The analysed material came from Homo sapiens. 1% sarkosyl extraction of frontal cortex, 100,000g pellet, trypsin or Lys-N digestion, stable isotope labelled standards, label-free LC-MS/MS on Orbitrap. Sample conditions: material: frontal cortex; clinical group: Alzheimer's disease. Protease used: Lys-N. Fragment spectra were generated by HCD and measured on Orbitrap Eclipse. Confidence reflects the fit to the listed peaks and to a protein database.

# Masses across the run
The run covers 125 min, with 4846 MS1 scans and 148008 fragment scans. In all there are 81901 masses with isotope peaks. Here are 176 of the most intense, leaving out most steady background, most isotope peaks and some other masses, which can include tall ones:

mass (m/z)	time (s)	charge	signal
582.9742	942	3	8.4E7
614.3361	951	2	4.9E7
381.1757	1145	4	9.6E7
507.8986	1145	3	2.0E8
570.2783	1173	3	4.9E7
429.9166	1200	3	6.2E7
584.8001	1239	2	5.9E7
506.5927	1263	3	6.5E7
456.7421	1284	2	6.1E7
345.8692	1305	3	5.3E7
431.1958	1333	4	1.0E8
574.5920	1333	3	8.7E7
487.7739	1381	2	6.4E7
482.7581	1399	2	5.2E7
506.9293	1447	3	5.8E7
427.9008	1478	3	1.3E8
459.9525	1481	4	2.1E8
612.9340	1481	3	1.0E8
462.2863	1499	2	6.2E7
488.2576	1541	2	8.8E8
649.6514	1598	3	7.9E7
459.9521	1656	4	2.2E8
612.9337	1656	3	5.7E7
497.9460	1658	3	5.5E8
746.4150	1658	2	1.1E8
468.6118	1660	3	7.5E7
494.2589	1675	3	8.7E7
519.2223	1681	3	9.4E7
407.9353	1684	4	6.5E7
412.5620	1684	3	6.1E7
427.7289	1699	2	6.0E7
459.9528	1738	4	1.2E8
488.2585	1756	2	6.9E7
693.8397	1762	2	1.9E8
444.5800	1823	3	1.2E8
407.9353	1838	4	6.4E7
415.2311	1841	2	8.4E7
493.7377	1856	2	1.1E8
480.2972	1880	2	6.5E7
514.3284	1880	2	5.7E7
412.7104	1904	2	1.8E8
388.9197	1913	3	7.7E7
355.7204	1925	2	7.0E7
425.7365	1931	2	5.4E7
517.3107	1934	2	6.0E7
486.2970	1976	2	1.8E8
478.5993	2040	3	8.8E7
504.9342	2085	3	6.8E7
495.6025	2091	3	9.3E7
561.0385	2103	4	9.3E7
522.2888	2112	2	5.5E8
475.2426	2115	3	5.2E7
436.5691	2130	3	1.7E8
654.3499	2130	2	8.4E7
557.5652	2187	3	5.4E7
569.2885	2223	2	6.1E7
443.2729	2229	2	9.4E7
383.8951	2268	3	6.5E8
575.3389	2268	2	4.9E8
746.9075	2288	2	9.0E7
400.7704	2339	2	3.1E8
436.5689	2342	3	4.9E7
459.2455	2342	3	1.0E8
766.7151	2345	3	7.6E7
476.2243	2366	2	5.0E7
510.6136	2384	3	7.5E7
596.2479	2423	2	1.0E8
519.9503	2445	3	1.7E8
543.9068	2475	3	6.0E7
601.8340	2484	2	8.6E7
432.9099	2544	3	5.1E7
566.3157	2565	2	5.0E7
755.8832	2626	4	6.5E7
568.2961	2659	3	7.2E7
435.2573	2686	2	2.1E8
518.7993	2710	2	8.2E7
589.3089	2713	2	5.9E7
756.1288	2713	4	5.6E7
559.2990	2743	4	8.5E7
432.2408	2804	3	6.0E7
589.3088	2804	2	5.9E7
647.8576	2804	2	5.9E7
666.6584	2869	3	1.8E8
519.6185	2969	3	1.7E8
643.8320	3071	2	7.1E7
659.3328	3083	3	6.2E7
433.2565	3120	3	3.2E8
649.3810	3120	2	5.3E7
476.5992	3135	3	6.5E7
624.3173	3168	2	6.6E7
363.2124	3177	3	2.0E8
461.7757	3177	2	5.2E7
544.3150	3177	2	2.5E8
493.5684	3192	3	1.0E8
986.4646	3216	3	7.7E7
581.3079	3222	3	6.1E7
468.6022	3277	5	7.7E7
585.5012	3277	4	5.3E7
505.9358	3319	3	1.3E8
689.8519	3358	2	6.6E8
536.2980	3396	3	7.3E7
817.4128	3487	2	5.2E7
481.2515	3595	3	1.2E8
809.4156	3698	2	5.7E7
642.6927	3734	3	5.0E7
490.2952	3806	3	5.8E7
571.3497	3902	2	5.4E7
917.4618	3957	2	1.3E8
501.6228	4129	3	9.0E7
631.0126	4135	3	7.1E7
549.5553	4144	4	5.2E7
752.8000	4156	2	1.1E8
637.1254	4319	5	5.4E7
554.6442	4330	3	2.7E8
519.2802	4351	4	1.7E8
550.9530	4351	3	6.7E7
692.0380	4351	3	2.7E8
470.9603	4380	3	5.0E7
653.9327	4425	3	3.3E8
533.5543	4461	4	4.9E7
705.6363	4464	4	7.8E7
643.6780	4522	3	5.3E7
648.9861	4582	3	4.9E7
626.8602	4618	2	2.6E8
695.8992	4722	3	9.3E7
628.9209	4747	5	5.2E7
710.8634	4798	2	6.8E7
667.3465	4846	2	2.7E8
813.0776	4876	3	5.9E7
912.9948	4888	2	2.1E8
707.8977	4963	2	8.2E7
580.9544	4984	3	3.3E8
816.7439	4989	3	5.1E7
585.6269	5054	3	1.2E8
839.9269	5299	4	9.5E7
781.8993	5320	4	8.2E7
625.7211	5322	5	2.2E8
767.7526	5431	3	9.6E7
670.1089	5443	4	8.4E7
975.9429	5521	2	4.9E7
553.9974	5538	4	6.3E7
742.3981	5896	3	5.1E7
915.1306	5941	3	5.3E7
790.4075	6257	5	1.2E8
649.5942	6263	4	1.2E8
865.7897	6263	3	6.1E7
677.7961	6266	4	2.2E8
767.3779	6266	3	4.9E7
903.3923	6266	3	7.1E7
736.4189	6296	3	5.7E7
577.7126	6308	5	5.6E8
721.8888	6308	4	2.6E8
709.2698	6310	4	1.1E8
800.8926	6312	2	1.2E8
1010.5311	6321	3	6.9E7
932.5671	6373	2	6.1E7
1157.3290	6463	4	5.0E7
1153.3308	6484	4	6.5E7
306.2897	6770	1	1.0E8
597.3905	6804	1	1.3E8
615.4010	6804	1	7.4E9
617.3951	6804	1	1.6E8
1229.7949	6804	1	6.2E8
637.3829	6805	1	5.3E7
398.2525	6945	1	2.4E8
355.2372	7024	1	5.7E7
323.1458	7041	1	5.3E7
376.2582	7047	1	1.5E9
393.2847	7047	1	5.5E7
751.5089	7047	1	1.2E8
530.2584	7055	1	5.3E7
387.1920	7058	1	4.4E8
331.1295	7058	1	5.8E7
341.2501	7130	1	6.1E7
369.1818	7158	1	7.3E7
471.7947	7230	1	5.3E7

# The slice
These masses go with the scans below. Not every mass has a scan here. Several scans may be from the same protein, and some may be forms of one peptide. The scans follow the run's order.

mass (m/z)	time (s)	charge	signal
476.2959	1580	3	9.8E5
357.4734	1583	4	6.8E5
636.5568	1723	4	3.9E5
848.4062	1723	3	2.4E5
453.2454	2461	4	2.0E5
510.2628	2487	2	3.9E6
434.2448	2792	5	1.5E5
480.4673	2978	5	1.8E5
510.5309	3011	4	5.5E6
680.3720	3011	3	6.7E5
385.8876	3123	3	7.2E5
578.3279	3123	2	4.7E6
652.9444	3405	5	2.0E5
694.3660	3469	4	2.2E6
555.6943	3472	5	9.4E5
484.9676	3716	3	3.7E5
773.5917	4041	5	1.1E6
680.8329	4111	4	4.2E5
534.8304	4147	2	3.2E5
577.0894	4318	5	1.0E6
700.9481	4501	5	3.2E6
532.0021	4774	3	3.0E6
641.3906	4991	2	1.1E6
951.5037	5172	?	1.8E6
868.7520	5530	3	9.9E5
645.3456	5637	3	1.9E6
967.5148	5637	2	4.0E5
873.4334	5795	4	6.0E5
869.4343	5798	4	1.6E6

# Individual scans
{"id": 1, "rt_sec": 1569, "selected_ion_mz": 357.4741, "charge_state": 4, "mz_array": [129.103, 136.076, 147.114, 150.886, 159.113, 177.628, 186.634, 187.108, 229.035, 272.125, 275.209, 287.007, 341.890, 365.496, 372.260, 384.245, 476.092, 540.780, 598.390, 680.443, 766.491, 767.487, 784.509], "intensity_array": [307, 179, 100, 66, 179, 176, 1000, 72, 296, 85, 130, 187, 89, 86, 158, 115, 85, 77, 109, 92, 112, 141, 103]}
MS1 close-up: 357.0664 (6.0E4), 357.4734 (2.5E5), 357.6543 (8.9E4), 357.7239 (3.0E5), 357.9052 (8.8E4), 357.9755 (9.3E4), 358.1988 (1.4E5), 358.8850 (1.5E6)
Sequences that fit:
1. KLRSIVSVGDPKK - 90%
What each peak is: 186.634 -> y_3++, 129.103 -> y_1-H2O, 159.113 -> internal VS-CO, 372.260 -> y_3, 767.487 -> b_7-NH3, 275.209 -> y_2, 384.245 -> b_7-NH3++, 766.491 -> b_7-H2O, 784.509 -> b_7, 147.114 -> y_1, 680.443 -> b_6-NH3, 272.125 -> internal VGD, 187.108 -> internal VS

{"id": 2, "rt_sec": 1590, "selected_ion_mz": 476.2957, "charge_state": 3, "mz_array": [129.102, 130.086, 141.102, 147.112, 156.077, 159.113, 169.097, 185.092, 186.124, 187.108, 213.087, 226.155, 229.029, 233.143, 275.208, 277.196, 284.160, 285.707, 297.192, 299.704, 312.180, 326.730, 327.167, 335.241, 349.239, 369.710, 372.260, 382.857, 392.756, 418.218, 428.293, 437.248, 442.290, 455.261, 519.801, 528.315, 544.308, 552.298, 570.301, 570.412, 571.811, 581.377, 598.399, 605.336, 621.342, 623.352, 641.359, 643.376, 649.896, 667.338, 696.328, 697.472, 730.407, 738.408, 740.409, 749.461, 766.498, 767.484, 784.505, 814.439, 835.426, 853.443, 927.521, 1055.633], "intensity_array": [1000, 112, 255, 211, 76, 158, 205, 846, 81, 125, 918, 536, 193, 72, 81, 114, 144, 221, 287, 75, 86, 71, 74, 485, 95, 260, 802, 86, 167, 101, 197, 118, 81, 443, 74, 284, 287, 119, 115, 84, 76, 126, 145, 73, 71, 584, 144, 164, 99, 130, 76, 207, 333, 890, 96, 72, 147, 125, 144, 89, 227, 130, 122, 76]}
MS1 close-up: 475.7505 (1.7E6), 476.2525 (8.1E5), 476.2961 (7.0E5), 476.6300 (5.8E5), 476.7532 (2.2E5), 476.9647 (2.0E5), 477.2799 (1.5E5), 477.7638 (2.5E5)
The same neutral mass as scan 1, at another charge and at about the same time. Recurring here: scan 1's b_7, y_1, y_2 and y_3.
Sequences that fit:
1. KLRSIVSVGDPKK - 99%
What each peak is: 129.102 -> y_1-H2O, 372.260 -> y_3, 730.407 -> y_7, 544.308 -> y_5, 528.315 -> b_10++, 147.112 -> y_1, 697.472 -> b_6, 392.756 -> b_7++, 643.376 -> y_6, 766.498 -> b_7-H2O, 598.399 -> b_5, 784.505 -> b_7, 581.377 -> b_5-NH3, 767.484 -> b_7-NH3, 130.086 -> y_1-NH3, 649.896 -> y_12++, 349.239 -> b_6++, 570.412 -> a_5, 442.290 -> b_8++, 275.208 -> y_2, 299.704 -> b_5++, 519.801 -> b_10-NH3++
Likely interfering peptide: PDPAKSAPAP [z=2] - 187.108 -> y_2, 213.087 -> b_2, 284.160 -> y_3, 641.359 -> y_7, 667.338 -> b_7, 738.408 -> y_8, 835.426 -> b_9, 853.443 -> y_9

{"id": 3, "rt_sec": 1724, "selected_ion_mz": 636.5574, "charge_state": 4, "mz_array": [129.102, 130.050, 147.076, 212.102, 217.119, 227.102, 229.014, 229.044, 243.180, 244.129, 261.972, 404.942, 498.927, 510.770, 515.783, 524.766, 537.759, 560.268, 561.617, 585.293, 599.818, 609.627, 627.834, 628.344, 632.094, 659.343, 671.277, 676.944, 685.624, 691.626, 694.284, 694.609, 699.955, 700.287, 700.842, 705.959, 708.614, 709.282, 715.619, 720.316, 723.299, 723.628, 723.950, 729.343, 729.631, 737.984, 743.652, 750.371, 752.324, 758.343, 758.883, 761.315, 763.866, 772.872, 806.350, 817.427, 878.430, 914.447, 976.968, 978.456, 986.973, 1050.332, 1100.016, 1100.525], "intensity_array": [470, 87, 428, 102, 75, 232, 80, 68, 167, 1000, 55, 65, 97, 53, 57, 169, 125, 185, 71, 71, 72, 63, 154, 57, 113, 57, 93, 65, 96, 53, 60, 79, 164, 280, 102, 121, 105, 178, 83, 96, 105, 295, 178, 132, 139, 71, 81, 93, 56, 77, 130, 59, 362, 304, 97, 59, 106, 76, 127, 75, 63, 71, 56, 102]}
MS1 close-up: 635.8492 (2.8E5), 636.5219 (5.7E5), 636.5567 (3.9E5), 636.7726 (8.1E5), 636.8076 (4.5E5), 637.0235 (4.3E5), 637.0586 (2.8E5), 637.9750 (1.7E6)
Sequences that fit:
1. KRANRTEENVSDGSPNAGSVEQTP - 90%
What each peak is: 763.866 -> b_14-H2O++, 772.872 -> b_14++, 976.968 -> b_19-H2O++, 878.430 -> b_16++, 1100.525 -> b_21++ 13C, 700.842 -> b_12++, 217.119 -> y_2, 599.818 -> b_10++, 609.627 -> b_17+++, 1100.016 -> b_21++

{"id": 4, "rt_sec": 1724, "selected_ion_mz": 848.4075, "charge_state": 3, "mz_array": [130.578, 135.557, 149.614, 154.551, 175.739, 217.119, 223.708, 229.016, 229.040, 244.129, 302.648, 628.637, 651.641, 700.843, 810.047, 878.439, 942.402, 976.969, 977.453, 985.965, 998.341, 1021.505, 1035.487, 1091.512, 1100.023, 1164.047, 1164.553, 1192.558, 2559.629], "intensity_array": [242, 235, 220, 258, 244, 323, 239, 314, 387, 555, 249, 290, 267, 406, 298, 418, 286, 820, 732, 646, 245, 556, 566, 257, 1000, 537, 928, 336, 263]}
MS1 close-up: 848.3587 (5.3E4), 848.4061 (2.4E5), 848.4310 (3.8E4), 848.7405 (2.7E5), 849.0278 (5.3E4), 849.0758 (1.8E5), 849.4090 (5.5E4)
The same neutral mass as scan 3, in a different charge state and at about the same time. Recurring here: that scan's b_12++, b_21++ and y_2.
Sequences that fit:
1. KRANRTEENVSDGSPNAGSVEQTP - 90%
What each peak is: 1100.023 -> b_21++, 1164.553 -> b_22++ 13C, 976.969 -> b_19-H2O++, 977.453 -> b_19-NH3++, 985.965 -> b_19++, 1035.487 -> b_20++, 244.129 -> internal GSV, 1164.047 -> b_22++, 700.843 -> b_12++, 217.119 -> y_2, 1091.512 -> b_21-NH3++

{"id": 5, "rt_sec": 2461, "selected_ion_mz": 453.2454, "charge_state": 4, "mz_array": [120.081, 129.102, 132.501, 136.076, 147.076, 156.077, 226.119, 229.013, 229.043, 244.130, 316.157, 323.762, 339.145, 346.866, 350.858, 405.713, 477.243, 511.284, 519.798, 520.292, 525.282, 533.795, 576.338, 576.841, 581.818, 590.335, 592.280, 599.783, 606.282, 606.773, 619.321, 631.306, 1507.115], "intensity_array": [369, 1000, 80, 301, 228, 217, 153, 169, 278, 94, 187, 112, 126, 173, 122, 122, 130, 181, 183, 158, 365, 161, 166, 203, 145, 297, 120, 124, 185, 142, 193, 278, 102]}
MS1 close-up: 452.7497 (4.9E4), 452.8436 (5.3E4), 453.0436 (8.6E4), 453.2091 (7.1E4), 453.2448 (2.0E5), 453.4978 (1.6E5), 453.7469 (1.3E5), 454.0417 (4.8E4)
Sequences that fit:
1. KDRFYRSILPGDKTN - 90%
What each peak is: 120.081 -> imm(F), 525.282 -> b_8-NH3++, 136.076 -> imm(Y), 590.335 -> b_9++, 631.306 -> y_6, 316.157 -> y_6++, 533.795 -> b_8++, 520.292 -> internal YRSI, 226.119 -> b_2-H2O, 581.818 -> b_9-NH3++, 244.130 -> b_2

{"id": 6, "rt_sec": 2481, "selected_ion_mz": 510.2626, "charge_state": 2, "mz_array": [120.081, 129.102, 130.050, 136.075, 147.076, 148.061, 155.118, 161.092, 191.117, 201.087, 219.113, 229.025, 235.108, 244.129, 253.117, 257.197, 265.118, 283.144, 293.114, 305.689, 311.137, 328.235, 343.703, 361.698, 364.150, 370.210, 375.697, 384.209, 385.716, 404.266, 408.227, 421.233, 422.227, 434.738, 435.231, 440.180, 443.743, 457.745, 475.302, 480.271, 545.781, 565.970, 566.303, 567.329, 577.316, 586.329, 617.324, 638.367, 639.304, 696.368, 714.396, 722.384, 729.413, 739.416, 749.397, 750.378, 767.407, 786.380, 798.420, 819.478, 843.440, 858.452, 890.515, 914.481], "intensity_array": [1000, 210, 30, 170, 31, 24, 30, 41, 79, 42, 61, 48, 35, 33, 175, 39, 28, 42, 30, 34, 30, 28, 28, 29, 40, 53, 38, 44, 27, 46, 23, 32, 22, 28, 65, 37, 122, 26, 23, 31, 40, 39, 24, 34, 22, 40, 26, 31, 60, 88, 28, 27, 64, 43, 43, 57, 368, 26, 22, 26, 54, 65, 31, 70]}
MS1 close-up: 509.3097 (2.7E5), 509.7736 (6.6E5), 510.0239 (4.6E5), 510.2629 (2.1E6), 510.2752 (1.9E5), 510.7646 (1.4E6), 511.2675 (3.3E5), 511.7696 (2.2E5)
Sequences that fit:
1. KKFYEAFS - 99%
What each peak is: 120.081 -> imm(F), 767.407 -> b_6, 253.117 -> y_2, 136.075 -> imm(Y), 696.368 -> b_5, 191.117 -> internal AF-CO, 914.481 -> b_7, 219.113 -> internal AF, 750.378 -> b_6-NH3, 404.266 -> b_3, 384.209 -> b_6++, 749.397 -> b_6-H2O, 739.416 -> a_6, 283.144 -> internal FY-CO, 201.087 -> internal EA, 364.150 -> internal YEA, 257.197 -> b_2, 375.697 -> b_6-NH3++, 440.180 -> internal FYE, 235.108 -> y_2-H2O, 567.329 -> b_4, 293.114 -> internal YE, 311.137 -> internal FY, 265.118 -> internal YE-CO, 457.745 -> b_7++

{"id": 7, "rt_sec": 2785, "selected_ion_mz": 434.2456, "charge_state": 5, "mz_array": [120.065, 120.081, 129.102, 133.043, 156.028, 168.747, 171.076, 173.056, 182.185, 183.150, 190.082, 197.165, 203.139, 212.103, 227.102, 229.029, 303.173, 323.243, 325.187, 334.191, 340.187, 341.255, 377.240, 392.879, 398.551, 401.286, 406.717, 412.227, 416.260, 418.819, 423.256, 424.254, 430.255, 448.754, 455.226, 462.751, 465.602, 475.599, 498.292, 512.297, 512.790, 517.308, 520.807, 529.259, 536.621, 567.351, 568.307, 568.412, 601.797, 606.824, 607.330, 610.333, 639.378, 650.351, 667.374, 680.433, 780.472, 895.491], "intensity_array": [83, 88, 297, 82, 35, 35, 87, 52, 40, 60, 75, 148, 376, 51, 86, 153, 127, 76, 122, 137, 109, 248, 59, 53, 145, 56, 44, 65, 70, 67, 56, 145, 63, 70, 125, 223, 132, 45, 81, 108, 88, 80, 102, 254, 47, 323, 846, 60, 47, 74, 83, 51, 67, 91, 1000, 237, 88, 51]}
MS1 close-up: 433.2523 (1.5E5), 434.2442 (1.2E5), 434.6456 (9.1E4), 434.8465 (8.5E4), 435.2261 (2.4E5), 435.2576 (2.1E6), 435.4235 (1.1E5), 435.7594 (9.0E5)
Sequences that fit:
1. KKHLEINPDHPIVETLRQ - 90%
What each peak is: 129.102 -> b_2++, 303.173 -> y_2, 607.330 -> b_10++ 13C, 517.308 -> y_4, 606.824 -> b_10++, 416.260 -> y_3, 423.256 -> b_7-H2O++

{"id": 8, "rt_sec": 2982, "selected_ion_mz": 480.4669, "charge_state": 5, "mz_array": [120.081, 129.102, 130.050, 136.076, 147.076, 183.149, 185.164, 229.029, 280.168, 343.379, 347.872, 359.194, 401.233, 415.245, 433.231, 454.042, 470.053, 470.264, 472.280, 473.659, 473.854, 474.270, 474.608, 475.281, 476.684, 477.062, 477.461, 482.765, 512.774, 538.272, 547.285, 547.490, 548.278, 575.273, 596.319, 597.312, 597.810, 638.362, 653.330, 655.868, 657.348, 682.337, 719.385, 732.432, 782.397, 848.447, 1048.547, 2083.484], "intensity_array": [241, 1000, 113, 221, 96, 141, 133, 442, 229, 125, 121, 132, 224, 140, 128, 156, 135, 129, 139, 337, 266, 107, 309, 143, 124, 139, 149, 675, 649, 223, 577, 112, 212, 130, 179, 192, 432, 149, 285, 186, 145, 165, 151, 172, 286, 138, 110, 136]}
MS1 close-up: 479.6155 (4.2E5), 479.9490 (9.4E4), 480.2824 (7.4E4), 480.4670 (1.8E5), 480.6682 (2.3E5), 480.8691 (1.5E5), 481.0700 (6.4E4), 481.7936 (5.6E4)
Sequences that fit:
1. KVILHLKEDQTEYLEERRV - 90%
What each peak is: 482.765 -> y_7++, 547.285 -> y_8++, 597.810 -> y_9++, 653.330 -> y_10-NH3++, 280.168 -> y_4++, 401.233 -> y_6++, 136.076 -> imm(Y), 477.062 -> p-NH3^5

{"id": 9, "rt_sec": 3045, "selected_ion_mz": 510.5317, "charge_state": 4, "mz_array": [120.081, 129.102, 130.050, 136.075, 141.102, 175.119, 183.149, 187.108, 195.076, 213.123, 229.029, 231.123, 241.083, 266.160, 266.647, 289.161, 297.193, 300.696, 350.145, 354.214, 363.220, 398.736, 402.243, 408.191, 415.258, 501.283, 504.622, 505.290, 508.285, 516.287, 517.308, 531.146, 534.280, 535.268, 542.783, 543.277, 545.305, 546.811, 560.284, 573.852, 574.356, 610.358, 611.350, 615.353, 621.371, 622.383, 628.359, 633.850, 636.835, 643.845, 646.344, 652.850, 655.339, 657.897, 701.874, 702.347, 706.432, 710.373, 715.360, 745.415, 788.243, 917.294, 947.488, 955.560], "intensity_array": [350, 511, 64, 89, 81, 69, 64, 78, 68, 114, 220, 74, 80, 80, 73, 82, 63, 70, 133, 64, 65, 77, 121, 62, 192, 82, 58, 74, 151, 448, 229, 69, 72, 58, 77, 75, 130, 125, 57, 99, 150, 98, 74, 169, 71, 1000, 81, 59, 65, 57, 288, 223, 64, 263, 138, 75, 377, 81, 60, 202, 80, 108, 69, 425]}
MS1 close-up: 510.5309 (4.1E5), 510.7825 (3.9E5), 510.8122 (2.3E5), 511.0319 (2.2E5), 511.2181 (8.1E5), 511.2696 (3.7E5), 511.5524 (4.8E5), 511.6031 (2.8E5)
Sequences that fit:
1. KHLEINPDHPIVETLRQ - 99%
What each peak is: 955.560 -> y_8, 646.344 -> y_5, 517.308 -> y_4, 652.850 -> y_11++, 745.415 -> y_6, 508.285 -> b_4, 350.145 -> internal PDH, 546.811 -> y_9++, 266.160 -> b_2, 542.783 -> b_9++, 621.371 -> b_5, 947.488 -> b_8, 130.050 -> y_1-NH3, 643.845 -> y_11-H2O++, 560.284 -> internal PDHPI

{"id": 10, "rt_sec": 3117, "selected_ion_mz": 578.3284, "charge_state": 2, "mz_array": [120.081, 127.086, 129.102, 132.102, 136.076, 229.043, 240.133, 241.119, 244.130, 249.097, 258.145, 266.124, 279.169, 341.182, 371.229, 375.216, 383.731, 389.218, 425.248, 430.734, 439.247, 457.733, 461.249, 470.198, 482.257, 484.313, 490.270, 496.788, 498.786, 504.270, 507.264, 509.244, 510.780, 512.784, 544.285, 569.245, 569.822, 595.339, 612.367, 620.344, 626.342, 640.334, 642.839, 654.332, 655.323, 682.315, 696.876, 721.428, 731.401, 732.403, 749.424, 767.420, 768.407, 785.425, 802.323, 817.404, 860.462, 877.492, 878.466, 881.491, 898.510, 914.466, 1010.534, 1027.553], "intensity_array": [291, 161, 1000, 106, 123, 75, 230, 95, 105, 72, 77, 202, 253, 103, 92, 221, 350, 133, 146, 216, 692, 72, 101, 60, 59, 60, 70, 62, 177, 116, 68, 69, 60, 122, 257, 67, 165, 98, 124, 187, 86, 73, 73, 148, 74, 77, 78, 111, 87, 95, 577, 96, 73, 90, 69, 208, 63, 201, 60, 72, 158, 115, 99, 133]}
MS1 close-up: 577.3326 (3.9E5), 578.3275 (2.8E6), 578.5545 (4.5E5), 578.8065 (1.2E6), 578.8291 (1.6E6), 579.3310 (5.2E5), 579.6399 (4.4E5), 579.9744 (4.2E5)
Sequences that fit:
1. KELLQHQFL - 99%
What each peak is: 439.247 -> b_7++, 749.424 -> b_6, 120.081 -> imm(F), 544.285 -> y_4, 279.169 -> y_2, 240.133 -> b_2-H2O, 375.216 -> b_6++, 430.734 -> b_7-NH3++, 266.124 -> internal QH, 877.492 -> b_7, 569.822 -> p-NH3++, 898.510 -> y_7, 1027.553 -> y_8, 389.218 -> y_3-H2O, 612.367 -> b_5, 512.784 -> b_8++, 504.270 -> b_8-NH3++, 132.102 -> y_1, 1010.534 -> y_8-NH3, 595.339 -> b_5-NH3, 241.119 -> b_2-NH3, 732.403 -> b_6-NH3, 371.229 -> b_3, 785.425 -> y_6, 258.145 -> b_2, 655.323 -> y_5-NH3, 768.407 -> y_6-NH3, 881.491 -> y_7-NH3, 507.264 -> internal LQHQ, 860.462 -> b_7-NH3, 484.313 -> b_4

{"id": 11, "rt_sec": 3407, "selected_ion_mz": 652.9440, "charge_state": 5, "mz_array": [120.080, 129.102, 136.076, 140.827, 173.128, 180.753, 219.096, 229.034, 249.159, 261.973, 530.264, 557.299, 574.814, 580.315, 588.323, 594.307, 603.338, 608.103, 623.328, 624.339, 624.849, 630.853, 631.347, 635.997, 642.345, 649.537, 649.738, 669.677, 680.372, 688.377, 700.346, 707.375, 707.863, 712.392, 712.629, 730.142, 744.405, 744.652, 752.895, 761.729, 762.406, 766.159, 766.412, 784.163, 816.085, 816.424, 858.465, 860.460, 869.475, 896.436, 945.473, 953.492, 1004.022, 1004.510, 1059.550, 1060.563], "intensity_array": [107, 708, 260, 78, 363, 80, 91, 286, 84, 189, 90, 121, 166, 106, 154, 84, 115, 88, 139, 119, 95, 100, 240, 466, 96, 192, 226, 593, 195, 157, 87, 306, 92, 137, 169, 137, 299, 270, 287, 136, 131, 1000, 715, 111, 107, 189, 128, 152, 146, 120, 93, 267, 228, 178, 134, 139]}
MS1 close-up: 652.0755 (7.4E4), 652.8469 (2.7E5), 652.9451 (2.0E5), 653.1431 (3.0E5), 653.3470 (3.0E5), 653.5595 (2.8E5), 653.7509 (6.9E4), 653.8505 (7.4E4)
Sequences that fit:
1. KETQKSIYYITGESKEQVANSAFVERVR - 90%
What each peak is: 669.677 -> y_18+++, 635.997 -> y_17+++, 707.375 -> y_19+++, 752.895 -> y_13++, 953.492 -> y_17++, 136.076 -> imm(Y), 1004.022 -> y_18++, 649.738 -> p-NH3^5 13C, 649.537 -> p-NH3^5, 816.424 -> y_21+++ 13C, 574.814 -> y_10++, 688.377 -> y_12++, 860.460 -> y_15++, 1060.563 -> y_19++, 761.729 -> y_20+++, 624.339 -> y_11++, 120.080 -> imm(F), 816.085 -> y_21+++

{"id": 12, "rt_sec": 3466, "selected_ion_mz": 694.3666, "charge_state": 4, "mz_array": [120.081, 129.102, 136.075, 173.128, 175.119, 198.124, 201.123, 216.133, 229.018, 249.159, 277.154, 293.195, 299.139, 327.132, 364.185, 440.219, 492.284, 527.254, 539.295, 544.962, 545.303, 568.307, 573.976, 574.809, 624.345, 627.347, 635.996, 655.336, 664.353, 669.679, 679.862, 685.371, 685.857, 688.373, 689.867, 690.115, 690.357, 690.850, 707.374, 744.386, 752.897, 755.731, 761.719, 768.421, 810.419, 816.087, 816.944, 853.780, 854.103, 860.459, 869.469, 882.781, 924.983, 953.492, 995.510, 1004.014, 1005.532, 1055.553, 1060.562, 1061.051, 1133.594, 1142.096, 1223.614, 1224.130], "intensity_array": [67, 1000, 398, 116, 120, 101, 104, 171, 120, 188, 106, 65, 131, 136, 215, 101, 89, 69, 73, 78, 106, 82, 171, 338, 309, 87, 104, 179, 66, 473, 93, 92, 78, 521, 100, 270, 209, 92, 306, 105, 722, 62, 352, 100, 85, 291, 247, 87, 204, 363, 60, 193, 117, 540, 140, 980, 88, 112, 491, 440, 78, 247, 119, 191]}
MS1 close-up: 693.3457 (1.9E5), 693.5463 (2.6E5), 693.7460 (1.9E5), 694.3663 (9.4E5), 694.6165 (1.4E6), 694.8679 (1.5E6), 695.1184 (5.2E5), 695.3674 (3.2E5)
Compared with scan 11, the neutral mass is about 486.25 Da lighter. The peaks in common include scan 11's y_17++, y_17+++, y_18++, y_18+++, y_19++, y_19+++, y_20+++ and y_21+++.
Sequences that fit:
1. KSIYYITGESKEQVANSAFVERVR - 99%
What each peak is: 1004.014 -> y_18++, 752.897 -> y_13++, 953.492 -> y_17++, 688.373 -> y_12++, 1060.562 -> y_19++, 669.679 -> y_18+++, 136.075 -> imm(Y), 860.459 -> y_15++, 761.719 -> y_20+++, 574.809 -> y_10++, 624.345 -> y_11++, 707.374 -> y_19+++, 816.087 -> y_21+++, 690.115 -> p-NH3++++, 816.944 -> y_14++, 1142.096 -> y_20++, 364.185 -> internal SIY, 882.781 -> y_23+++, 249.159 -> internal IY-CO, 655.336 -> b_5, 573.976 -> y_15+++, 216.133 -> b_2, 995.510 -> y_18-NH3++, 327.132 -> internal YY, 299.139 -> internal YY-CO, 175.119 -> y_1, 1223.614 -> y_21++, 924.983 -> y_16++, 173.128 -> internal SI-CO, 1055.553 -> b_9, 277.154 -> internal IY, 744.386 -> y_13-NH3++, 635.996 -> y_17+++, 201.123 -> internal SI, 440.219 -> internal IYY, 198.124 -> b_2-H2O, 689.867 -> p-H2O++++, 768.421 -> b_6, 679.862 -> y_12-NH3++, 492.284 -> b_4, 853.780 -> y_22+++, 627.347 -> a_5, 544.962 -> y_14+++, 1133.594 -> y_20-NH3++, 539.295 -> y_9++, 120.081 -> imm(F), 869.469 -> b_7

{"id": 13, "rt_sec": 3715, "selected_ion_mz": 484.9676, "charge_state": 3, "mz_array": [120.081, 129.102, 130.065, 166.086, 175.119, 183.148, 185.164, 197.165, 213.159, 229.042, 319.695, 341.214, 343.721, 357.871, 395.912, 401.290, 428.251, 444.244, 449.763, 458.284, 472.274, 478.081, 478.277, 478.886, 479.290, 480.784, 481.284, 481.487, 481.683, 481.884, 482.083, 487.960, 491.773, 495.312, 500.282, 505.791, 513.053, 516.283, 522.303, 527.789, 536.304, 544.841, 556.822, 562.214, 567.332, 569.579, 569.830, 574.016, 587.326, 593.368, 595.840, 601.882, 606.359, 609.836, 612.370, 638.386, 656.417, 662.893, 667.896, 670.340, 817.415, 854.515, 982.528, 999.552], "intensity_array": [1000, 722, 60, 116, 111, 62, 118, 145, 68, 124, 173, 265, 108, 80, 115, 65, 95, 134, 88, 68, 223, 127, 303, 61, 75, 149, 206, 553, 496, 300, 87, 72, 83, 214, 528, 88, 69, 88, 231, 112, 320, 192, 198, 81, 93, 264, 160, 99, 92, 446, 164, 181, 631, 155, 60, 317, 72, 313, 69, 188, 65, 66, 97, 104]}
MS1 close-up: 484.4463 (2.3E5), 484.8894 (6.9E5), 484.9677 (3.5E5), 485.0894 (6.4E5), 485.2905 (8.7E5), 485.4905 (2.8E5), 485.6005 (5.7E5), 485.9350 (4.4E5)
Sequences that fit:
1. KIVIPTDLERLR - 99%
What each peak is: 606.359 -> y_10++, 500.282 -> y_8++, 662.893 -> y_11++, 556.822 -> y_9++, 175.119 -> y_1, 343.721 -> y_5++, 999.552 -> y_8, 982.528 -> y_8-NH3, 491.773 -> y_8-NH3++, 479.290 -> p-NH3+++
Likely interfering peptide: KESVPEFPLSPPK [z=3] - 428.251 -> y_4, 444.244 -> b_4, 638.386 -> y_6, 670.340 -> b_6

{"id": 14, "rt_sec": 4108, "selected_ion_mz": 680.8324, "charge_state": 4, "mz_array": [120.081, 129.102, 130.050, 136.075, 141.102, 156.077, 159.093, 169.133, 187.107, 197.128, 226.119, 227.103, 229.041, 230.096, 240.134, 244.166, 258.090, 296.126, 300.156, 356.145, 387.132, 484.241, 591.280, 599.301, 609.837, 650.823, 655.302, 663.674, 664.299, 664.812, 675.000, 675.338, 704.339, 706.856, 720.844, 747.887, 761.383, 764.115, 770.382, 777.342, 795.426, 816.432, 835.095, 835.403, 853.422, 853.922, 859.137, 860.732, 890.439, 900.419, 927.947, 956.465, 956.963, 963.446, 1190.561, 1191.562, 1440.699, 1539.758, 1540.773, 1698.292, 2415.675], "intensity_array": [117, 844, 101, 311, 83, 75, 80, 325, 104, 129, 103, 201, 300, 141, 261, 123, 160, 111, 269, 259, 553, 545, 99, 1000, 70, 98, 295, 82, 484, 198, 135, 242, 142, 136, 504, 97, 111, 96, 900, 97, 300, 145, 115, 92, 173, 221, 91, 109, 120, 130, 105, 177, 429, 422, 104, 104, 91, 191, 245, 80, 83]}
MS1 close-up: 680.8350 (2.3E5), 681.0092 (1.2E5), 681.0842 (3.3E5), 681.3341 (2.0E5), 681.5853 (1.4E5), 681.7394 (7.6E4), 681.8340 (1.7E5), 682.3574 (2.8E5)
Sequences that fit:
1. KDTSSEEVNLSHIVPC[+57.0215]EPVPEEKP - 90%
What each peak is: 599.301 -> y_5, 770.382 -> b_14++, 387.132 -> internal PC[+57.0215]E, 484.241 -> y_4-H2O, 720.844 -> b_13++, 664.299 -> b_12++, 963.446 -> b_17++, 169.133 -> internal VP-CO, 795.426 -> y_7, 655.302 -> b_12-H2O++, 300.156 -> y_5++, 356.145 -> internal PEE, 1540.773 -> b_14 13C, 227.103 -> b_2-NH3, 1539.758 -> b_14, 258.090 -> internal PC[+57.0215], 230.096 -> internal PC[+57.0215]-CO, 197.128 -> internal VP, 244.166 -> y_2, 761.383 -> b_14-H2O++, 187.107 -> y_3++, 1191.562 -> b_11 13C, 1190.561 -> b_11, 226.119 -> b_2-H2O, 591.280 -> y_10++, 1440.699 -> b_13

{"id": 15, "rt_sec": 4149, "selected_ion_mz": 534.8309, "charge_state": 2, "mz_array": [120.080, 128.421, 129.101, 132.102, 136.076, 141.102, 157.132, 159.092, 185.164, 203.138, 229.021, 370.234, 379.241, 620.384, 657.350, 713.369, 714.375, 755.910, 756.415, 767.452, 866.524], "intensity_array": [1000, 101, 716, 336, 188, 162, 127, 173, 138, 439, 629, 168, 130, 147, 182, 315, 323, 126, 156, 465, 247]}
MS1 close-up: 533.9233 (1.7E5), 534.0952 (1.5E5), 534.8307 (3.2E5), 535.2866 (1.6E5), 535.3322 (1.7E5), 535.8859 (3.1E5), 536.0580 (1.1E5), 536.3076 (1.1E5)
Sequences that fit:
1. KHILQFVAI - 99%
What each peak is: 120.080 -> imm(F), 767.452 -> b_6, 203.138 -> y_2, 132.102 -> y_1, 866.524 -> b_7, 620.384 -> b_5, 379.241 -> b_3

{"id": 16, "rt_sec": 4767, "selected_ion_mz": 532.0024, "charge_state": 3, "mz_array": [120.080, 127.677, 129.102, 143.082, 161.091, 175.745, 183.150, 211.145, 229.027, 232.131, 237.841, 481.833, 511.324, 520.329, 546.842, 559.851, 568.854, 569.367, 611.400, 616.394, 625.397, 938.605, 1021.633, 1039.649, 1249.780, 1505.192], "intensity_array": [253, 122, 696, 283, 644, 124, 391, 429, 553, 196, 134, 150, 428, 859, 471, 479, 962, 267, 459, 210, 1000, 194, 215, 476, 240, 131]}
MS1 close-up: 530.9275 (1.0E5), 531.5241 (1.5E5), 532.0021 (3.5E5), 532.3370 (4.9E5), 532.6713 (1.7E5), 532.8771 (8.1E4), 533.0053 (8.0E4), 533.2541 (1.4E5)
Sequences that fit:
1. KIAKPLSSLTPLIAAA - 90%
What each peak is: 625.397 -> b_12++, 568.854 -> b_11++, 520.329 -> b_10++, 161.091 -> y_2, 559.851 -> b_11-H2O++, 1039.649 -> b_10, 211.145 -> internal PL, 511.324 -> b_10-H2O++, 183.150 -> internal PL-CO, 143.082 -> y_2-H2O, 1249.780 -> b_12, 1021.633 -> b_10-H2O, 616.394 -> b_12-H2O++, 232.131 -> y_3, 938.605 -> b_9

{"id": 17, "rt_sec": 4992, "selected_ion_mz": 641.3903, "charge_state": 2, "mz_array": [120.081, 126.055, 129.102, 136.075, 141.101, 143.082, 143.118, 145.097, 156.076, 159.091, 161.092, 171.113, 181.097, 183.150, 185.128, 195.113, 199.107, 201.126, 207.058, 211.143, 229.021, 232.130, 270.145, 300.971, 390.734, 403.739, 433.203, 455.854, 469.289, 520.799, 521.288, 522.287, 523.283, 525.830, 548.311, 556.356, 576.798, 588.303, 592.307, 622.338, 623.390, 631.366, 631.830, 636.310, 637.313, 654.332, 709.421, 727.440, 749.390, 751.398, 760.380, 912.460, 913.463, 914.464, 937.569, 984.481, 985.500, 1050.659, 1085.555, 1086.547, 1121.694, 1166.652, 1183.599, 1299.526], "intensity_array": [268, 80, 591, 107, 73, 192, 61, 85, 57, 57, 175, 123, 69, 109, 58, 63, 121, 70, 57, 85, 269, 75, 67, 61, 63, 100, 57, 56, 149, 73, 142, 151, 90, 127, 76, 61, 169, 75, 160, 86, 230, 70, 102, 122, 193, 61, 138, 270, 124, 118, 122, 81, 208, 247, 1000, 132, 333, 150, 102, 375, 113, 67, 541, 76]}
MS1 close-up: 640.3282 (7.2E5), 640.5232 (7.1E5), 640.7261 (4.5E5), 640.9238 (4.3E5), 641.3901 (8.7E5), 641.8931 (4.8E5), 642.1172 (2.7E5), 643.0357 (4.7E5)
Compared with scan 16, the neutral mass is about 312.22 Da lighter. Shared peaks include that scan's y_2 and y_3. Moved by the same mass, divided by the ion's charge: that scan's b_10 to 727.440 (b_7 here), b_12 to 937.569 (b_9 here), b_12++ to 469.289 (b_9++ here).
Sequences that fit:
1. KPLSSLTPLIAAA - 90%
What each peak is: 937.569 -> b_9, 727.440 -> b_7, 143.082 -> y_2-H2O, 161.092 -> y_2, 1050.659 -> b_10, 469.289 -> b_9++, 709.421 -> b_7-H2O, 525.830 -> b_10++, 1121.694 -> b_11, 403.739 -> b_8-H2O++, 232.130 -> y_3

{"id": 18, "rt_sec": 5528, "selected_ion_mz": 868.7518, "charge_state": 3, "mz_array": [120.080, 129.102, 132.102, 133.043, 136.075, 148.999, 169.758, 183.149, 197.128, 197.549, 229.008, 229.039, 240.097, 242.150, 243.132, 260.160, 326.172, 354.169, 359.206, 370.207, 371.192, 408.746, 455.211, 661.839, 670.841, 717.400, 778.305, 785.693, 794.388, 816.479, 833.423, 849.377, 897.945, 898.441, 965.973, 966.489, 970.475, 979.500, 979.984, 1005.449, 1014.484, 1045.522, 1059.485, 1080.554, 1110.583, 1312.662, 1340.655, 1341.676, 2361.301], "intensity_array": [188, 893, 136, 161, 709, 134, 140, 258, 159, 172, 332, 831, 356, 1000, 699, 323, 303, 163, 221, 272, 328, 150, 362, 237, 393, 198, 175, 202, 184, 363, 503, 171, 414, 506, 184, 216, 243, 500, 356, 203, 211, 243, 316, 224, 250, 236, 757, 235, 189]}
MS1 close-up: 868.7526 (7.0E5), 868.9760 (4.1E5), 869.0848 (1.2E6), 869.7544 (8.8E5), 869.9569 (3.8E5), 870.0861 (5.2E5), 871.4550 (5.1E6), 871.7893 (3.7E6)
Sequences that fit:
1. KRGFEVVYMTEPIDEYC[+57.0215]VQQL - 90%
What each peak is: 242.150 -> y_2-H2O, 1340.655 -> b_11, 136.075 -> imm(Y), 243.132 -> y_2-NH3, 898.441 -> b_15++ 13C, 833.423 -> b_14++, 897.945 -> b_15++, 670.841 -> b_11++, 816.479 -> b_7, 371.192 -> y_3-NH3, 260.160 -> y_2, 1059.485 -> b_17++, 326.172 -> internal PID, 370.207 -> y_3-H2O, 1110.583 -> b_9, 970.475 -> b_16-H2O++, 661.839 -> b_11-H2O++, 359.206 -> b_6++, 717.400 -> b_6, 120.080 -> imm(F), 133.043 -> imm(C(cam)), 408.746 -> b_7++, 132.102 -> y_1

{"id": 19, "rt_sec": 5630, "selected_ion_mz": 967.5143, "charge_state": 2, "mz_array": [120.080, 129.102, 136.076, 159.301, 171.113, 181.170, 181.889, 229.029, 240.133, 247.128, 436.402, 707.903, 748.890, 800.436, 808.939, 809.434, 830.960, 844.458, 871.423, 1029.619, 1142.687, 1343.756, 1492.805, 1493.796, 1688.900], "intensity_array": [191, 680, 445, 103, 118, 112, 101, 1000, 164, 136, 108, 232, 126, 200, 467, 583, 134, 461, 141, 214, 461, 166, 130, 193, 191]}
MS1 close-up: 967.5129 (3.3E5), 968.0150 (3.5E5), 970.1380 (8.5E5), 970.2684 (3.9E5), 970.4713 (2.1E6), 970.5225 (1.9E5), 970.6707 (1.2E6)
Sequences that fit:
1. KEIFLRELISNASDALD - 90%
What each peak is: 809.434 -> b_14++ 13C, 808.939 -> b_14++, 844.458 -> b_15++, 1142.687 -> b_9, 707.903 -> b_12++, 1029.619 -> b_8, 800.436 -> b_14-NH3++, 120.080 -> imm(F), 1343.756 -> b_11, 240.133 -> b_2-H2O, 247.128 -> y_2

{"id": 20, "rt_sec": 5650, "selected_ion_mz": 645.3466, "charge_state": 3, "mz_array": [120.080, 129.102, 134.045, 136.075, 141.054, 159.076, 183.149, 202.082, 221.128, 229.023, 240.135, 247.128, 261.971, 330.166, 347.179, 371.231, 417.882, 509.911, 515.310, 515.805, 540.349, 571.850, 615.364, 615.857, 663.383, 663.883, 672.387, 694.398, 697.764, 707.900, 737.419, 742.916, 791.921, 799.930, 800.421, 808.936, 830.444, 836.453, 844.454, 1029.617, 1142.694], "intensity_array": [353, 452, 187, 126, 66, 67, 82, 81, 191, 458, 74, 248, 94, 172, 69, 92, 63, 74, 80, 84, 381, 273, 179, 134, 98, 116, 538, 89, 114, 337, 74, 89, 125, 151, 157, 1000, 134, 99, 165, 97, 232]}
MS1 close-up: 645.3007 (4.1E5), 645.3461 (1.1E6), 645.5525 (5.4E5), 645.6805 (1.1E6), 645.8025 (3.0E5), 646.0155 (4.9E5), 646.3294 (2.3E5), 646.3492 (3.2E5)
The same neutral mass as scan 19, in a different charge state and at about the same time. Recurring here: scan 19's b_8, b_9, b_12++, b_14++, b_15++ and y_2.
Sequences that fit:
1. KEIFLRELISNASDALD - 99%
What each peak is: 808.936 -> b_14++, 672.387 -> b_11++, 120.080 -> imm(F), 707.900 -> b_12++, 571.850 -> b_9++, 247.128 -> y_2, 1142.694 -> b_9, 134.045 -> y_1, 615.364 -> b_10++, 844.454 -> b_15++, 800.421 -> b_14-NH3++, 799.930 -> b_14-H2O++, 663.883 -> b_11-NH3++, 663.383 -> b_11-H2O++, 1029.617 -> b_8, 371.231 -> b_3, 742.916 -> b_13-NH3++, 202.082 -> internal SN, 515.310 -> b_8++, 240.135 -> b_2-H2O, 159.076 -> internal AS

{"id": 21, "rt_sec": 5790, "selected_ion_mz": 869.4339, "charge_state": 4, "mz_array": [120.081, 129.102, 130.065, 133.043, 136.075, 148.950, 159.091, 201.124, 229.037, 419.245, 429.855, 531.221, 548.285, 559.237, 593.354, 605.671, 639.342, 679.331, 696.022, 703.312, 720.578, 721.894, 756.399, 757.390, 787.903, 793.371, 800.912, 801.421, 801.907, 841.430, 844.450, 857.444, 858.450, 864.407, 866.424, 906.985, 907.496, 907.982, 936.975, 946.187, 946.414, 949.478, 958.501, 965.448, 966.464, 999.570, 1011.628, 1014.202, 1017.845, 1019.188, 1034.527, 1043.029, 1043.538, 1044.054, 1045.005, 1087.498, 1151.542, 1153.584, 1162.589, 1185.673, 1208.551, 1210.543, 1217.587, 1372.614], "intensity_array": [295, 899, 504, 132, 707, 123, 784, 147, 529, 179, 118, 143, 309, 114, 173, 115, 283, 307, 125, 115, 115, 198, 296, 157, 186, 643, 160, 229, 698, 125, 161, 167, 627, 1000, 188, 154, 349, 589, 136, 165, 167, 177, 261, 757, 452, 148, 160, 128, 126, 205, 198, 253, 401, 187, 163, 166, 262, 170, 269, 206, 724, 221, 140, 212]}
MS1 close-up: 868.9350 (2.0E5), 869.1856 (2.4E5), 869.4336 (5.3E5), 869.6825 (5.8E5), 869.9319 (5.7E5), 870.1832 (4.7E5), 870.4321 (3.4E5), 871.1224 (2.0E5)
Sequences that fit:
1. KVTISNRLVSSPC[+57.0215]C[+57.0215]IVTSTYGWTANMERIM - 99%
What each peak is: 864.407 -> y_7, 159.091 -> imm(W), 965.448 -> y_8, 1208.551 -> y_10, 136.075 -> imm(Y), 801.907 -> b_14++, 793.371 -> y_6, 858.450 -> b_15++, 907.982 -> b_16++, 1043.538 -> b_19-H2O++, 548.285 -> y_4, 679.331 -> y_5, 756.399 -> b_20+++, 639.342 -> b_17+++, 1162.589 -> b_21++, 1151.542 -> y_9, 958.501 -> b_17++, 721.894 -> b_13++, 419.245 -> y_3, 593.354 -> b_11++, 1153.584 -> b_21-H2O++, 1011.628 -> b_9, 201.124 -> internal VT, 133.043 -> imm(C(cam))

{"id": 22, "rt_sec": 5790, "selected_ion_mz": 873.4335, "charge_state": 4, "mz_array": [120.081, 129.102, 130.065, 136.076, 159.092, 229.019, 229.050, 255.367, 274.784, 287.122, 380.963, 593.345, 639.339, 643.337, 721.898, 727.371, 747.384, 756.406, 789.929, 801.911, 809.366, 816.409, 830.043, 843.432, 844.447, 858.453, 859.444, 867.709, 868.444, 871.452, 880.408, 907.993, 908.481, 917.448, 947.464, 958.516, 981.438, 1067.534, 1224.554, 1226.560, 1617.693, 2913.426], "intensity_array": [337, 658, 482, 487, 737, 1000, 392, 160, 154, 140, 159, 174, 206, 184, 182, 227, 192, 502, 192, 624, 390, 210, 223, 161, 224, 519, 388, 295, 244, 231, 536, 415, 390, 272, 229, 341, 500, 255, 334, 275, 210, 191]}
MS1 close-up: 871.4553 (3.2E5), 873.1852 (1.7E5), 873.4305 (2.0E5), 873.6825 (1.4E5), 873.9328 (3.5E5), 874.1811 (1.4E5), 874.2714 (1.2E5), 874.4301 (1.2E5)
Sequences that fit:
1. KVTISNRLVSSPC[+57.0215]C[+57.0215]IVTSTYGWTANM[+15.9949]ERIM - 50%
2. KVTISNRLVSSPC[+57.0215]C[+57.0215]IVTSTYGWTANMERIM[+15.9949] - 40%
Too few site-determining ions to place the modification firmly.
What each peak is (top candidate): 159.092 -> imm(W), 801.911 -> b_14++, 880.408 -> y_7, 858.453 -> b_15++, 981.438 -> y_8, 136.076 -> imm(Y), 907.993 -> b_16++, 809.366 -> y_6, 958.516 -> b_17++, 1224.554 -> y_10, 917.448 -> y_8-CH4SO, 816.409 -> y_7-CH4SO, 639.339 -> b_17+++, 721.898 -> b_13++, 593.345 -> b_11++

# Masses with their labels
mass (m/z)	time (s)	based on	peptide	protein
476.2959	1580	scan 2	KLRSIVSVGDPKK	PAK1 (or a close relative)
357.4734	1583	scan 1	KLRSIVSVGDPKK	PAK1 (or a close relative)
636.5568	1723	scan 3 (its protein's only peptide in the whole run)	KRANRTEENVSDGSPNAGSVEQTP	CDKN1B (rests on one peptide)
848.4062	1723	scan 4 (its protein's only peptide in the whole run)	KRANRTEENVSDGSPNAGSVEQTP	CDKN1B (rests on one peptide)
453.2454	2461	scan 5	KDRFYRSILPGDKTN	PAK1
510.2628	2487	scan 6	KKFYEAFS	HSP90AB1
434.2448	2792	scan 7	KKHLEINPDHPIVETLRQ	HSP90AB1
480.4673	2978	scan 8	KVILHLKEDQTEYLEERRV	HSP90AB1 (or a close relative)
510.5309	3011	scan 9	KHLEINPDHPIVETLRQ	HSP90AB1
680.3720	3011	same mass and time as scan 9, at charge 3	KHLEINPDHPIVETLRQ	HSP90AB1
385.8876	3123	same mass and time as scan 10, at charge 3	KELLQHQFL	PAK1
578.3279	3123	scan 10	KELLQHQFL	PAK1
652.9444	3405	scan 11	KETQKSIYYITGESKEQVANSAFVERVR	HSP90AB1
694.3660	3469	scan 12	KSIYYITGESKEQVANSAFVERVR	HSP90AB1
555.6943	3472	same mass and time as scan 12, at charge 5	KSIYYITGESKEQVANSAFVERVR	HSP90AB1
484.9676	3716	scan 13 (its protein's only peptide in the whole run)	KIVIPTDLERLR	STX17 (rests on one peptide)
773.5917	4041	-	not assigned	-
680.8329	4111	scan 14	KDTSSEEVNLSHIVPC[+57.0215]EPVPEEKP	SPART
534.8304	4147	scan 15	KHILQFVAI	NUDT9
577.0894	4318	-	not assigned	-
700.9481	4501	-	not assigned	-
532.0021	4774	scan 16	KIAKPLSSLTPLIAAA	PAK1
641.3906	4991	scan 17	KPLSSLTPLIAAA	PAK1
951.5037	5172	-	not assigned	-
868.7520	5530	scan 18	KRGFEVVYMTEPIDEYC[+57.0215]VQQL	HSP90AB1
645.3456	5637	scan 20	KEIFLRELISNASDALD	HSP90AB1 (or a close relative)
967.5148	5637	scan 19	KEIFLRELISNASDALD	HSP90AB1 (or a close relative)
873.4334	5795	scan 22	KVTISNRLVSSPC[+57.0215]C[+57.0215]IVTSTYGWTANM[+15.9949]ERIM (site uncertain)	HSP90AB1
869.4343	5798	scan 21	KVTISNRLVSSPC[+57.0215]C[+57.0215]IVTSTYGWTANMERIM	HSP90AB1

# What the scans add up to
- Scans 1, 2, 5, 10, 16 and 17: 5 peptides of Serine/threonine-protein kinase PAK 1 (PAK1, Q13153). These scans cover residues 51-65, 256-268 and 513-537 of its 545 residues. 1 of the peptides could also come from a close relative.
- Scans 6, 7, 8, 9, 11, 12, 18, 19, 20, 21 and 22: 9 peptides of Heat shock protein HSP 90-beta (HSP90AB1, P08238). These scans cover residues 36-52, 180-198, 427-434, 477-525, 577-606 and 623-640 of its 724 residues. 2 of the peptides could also come from a close relative.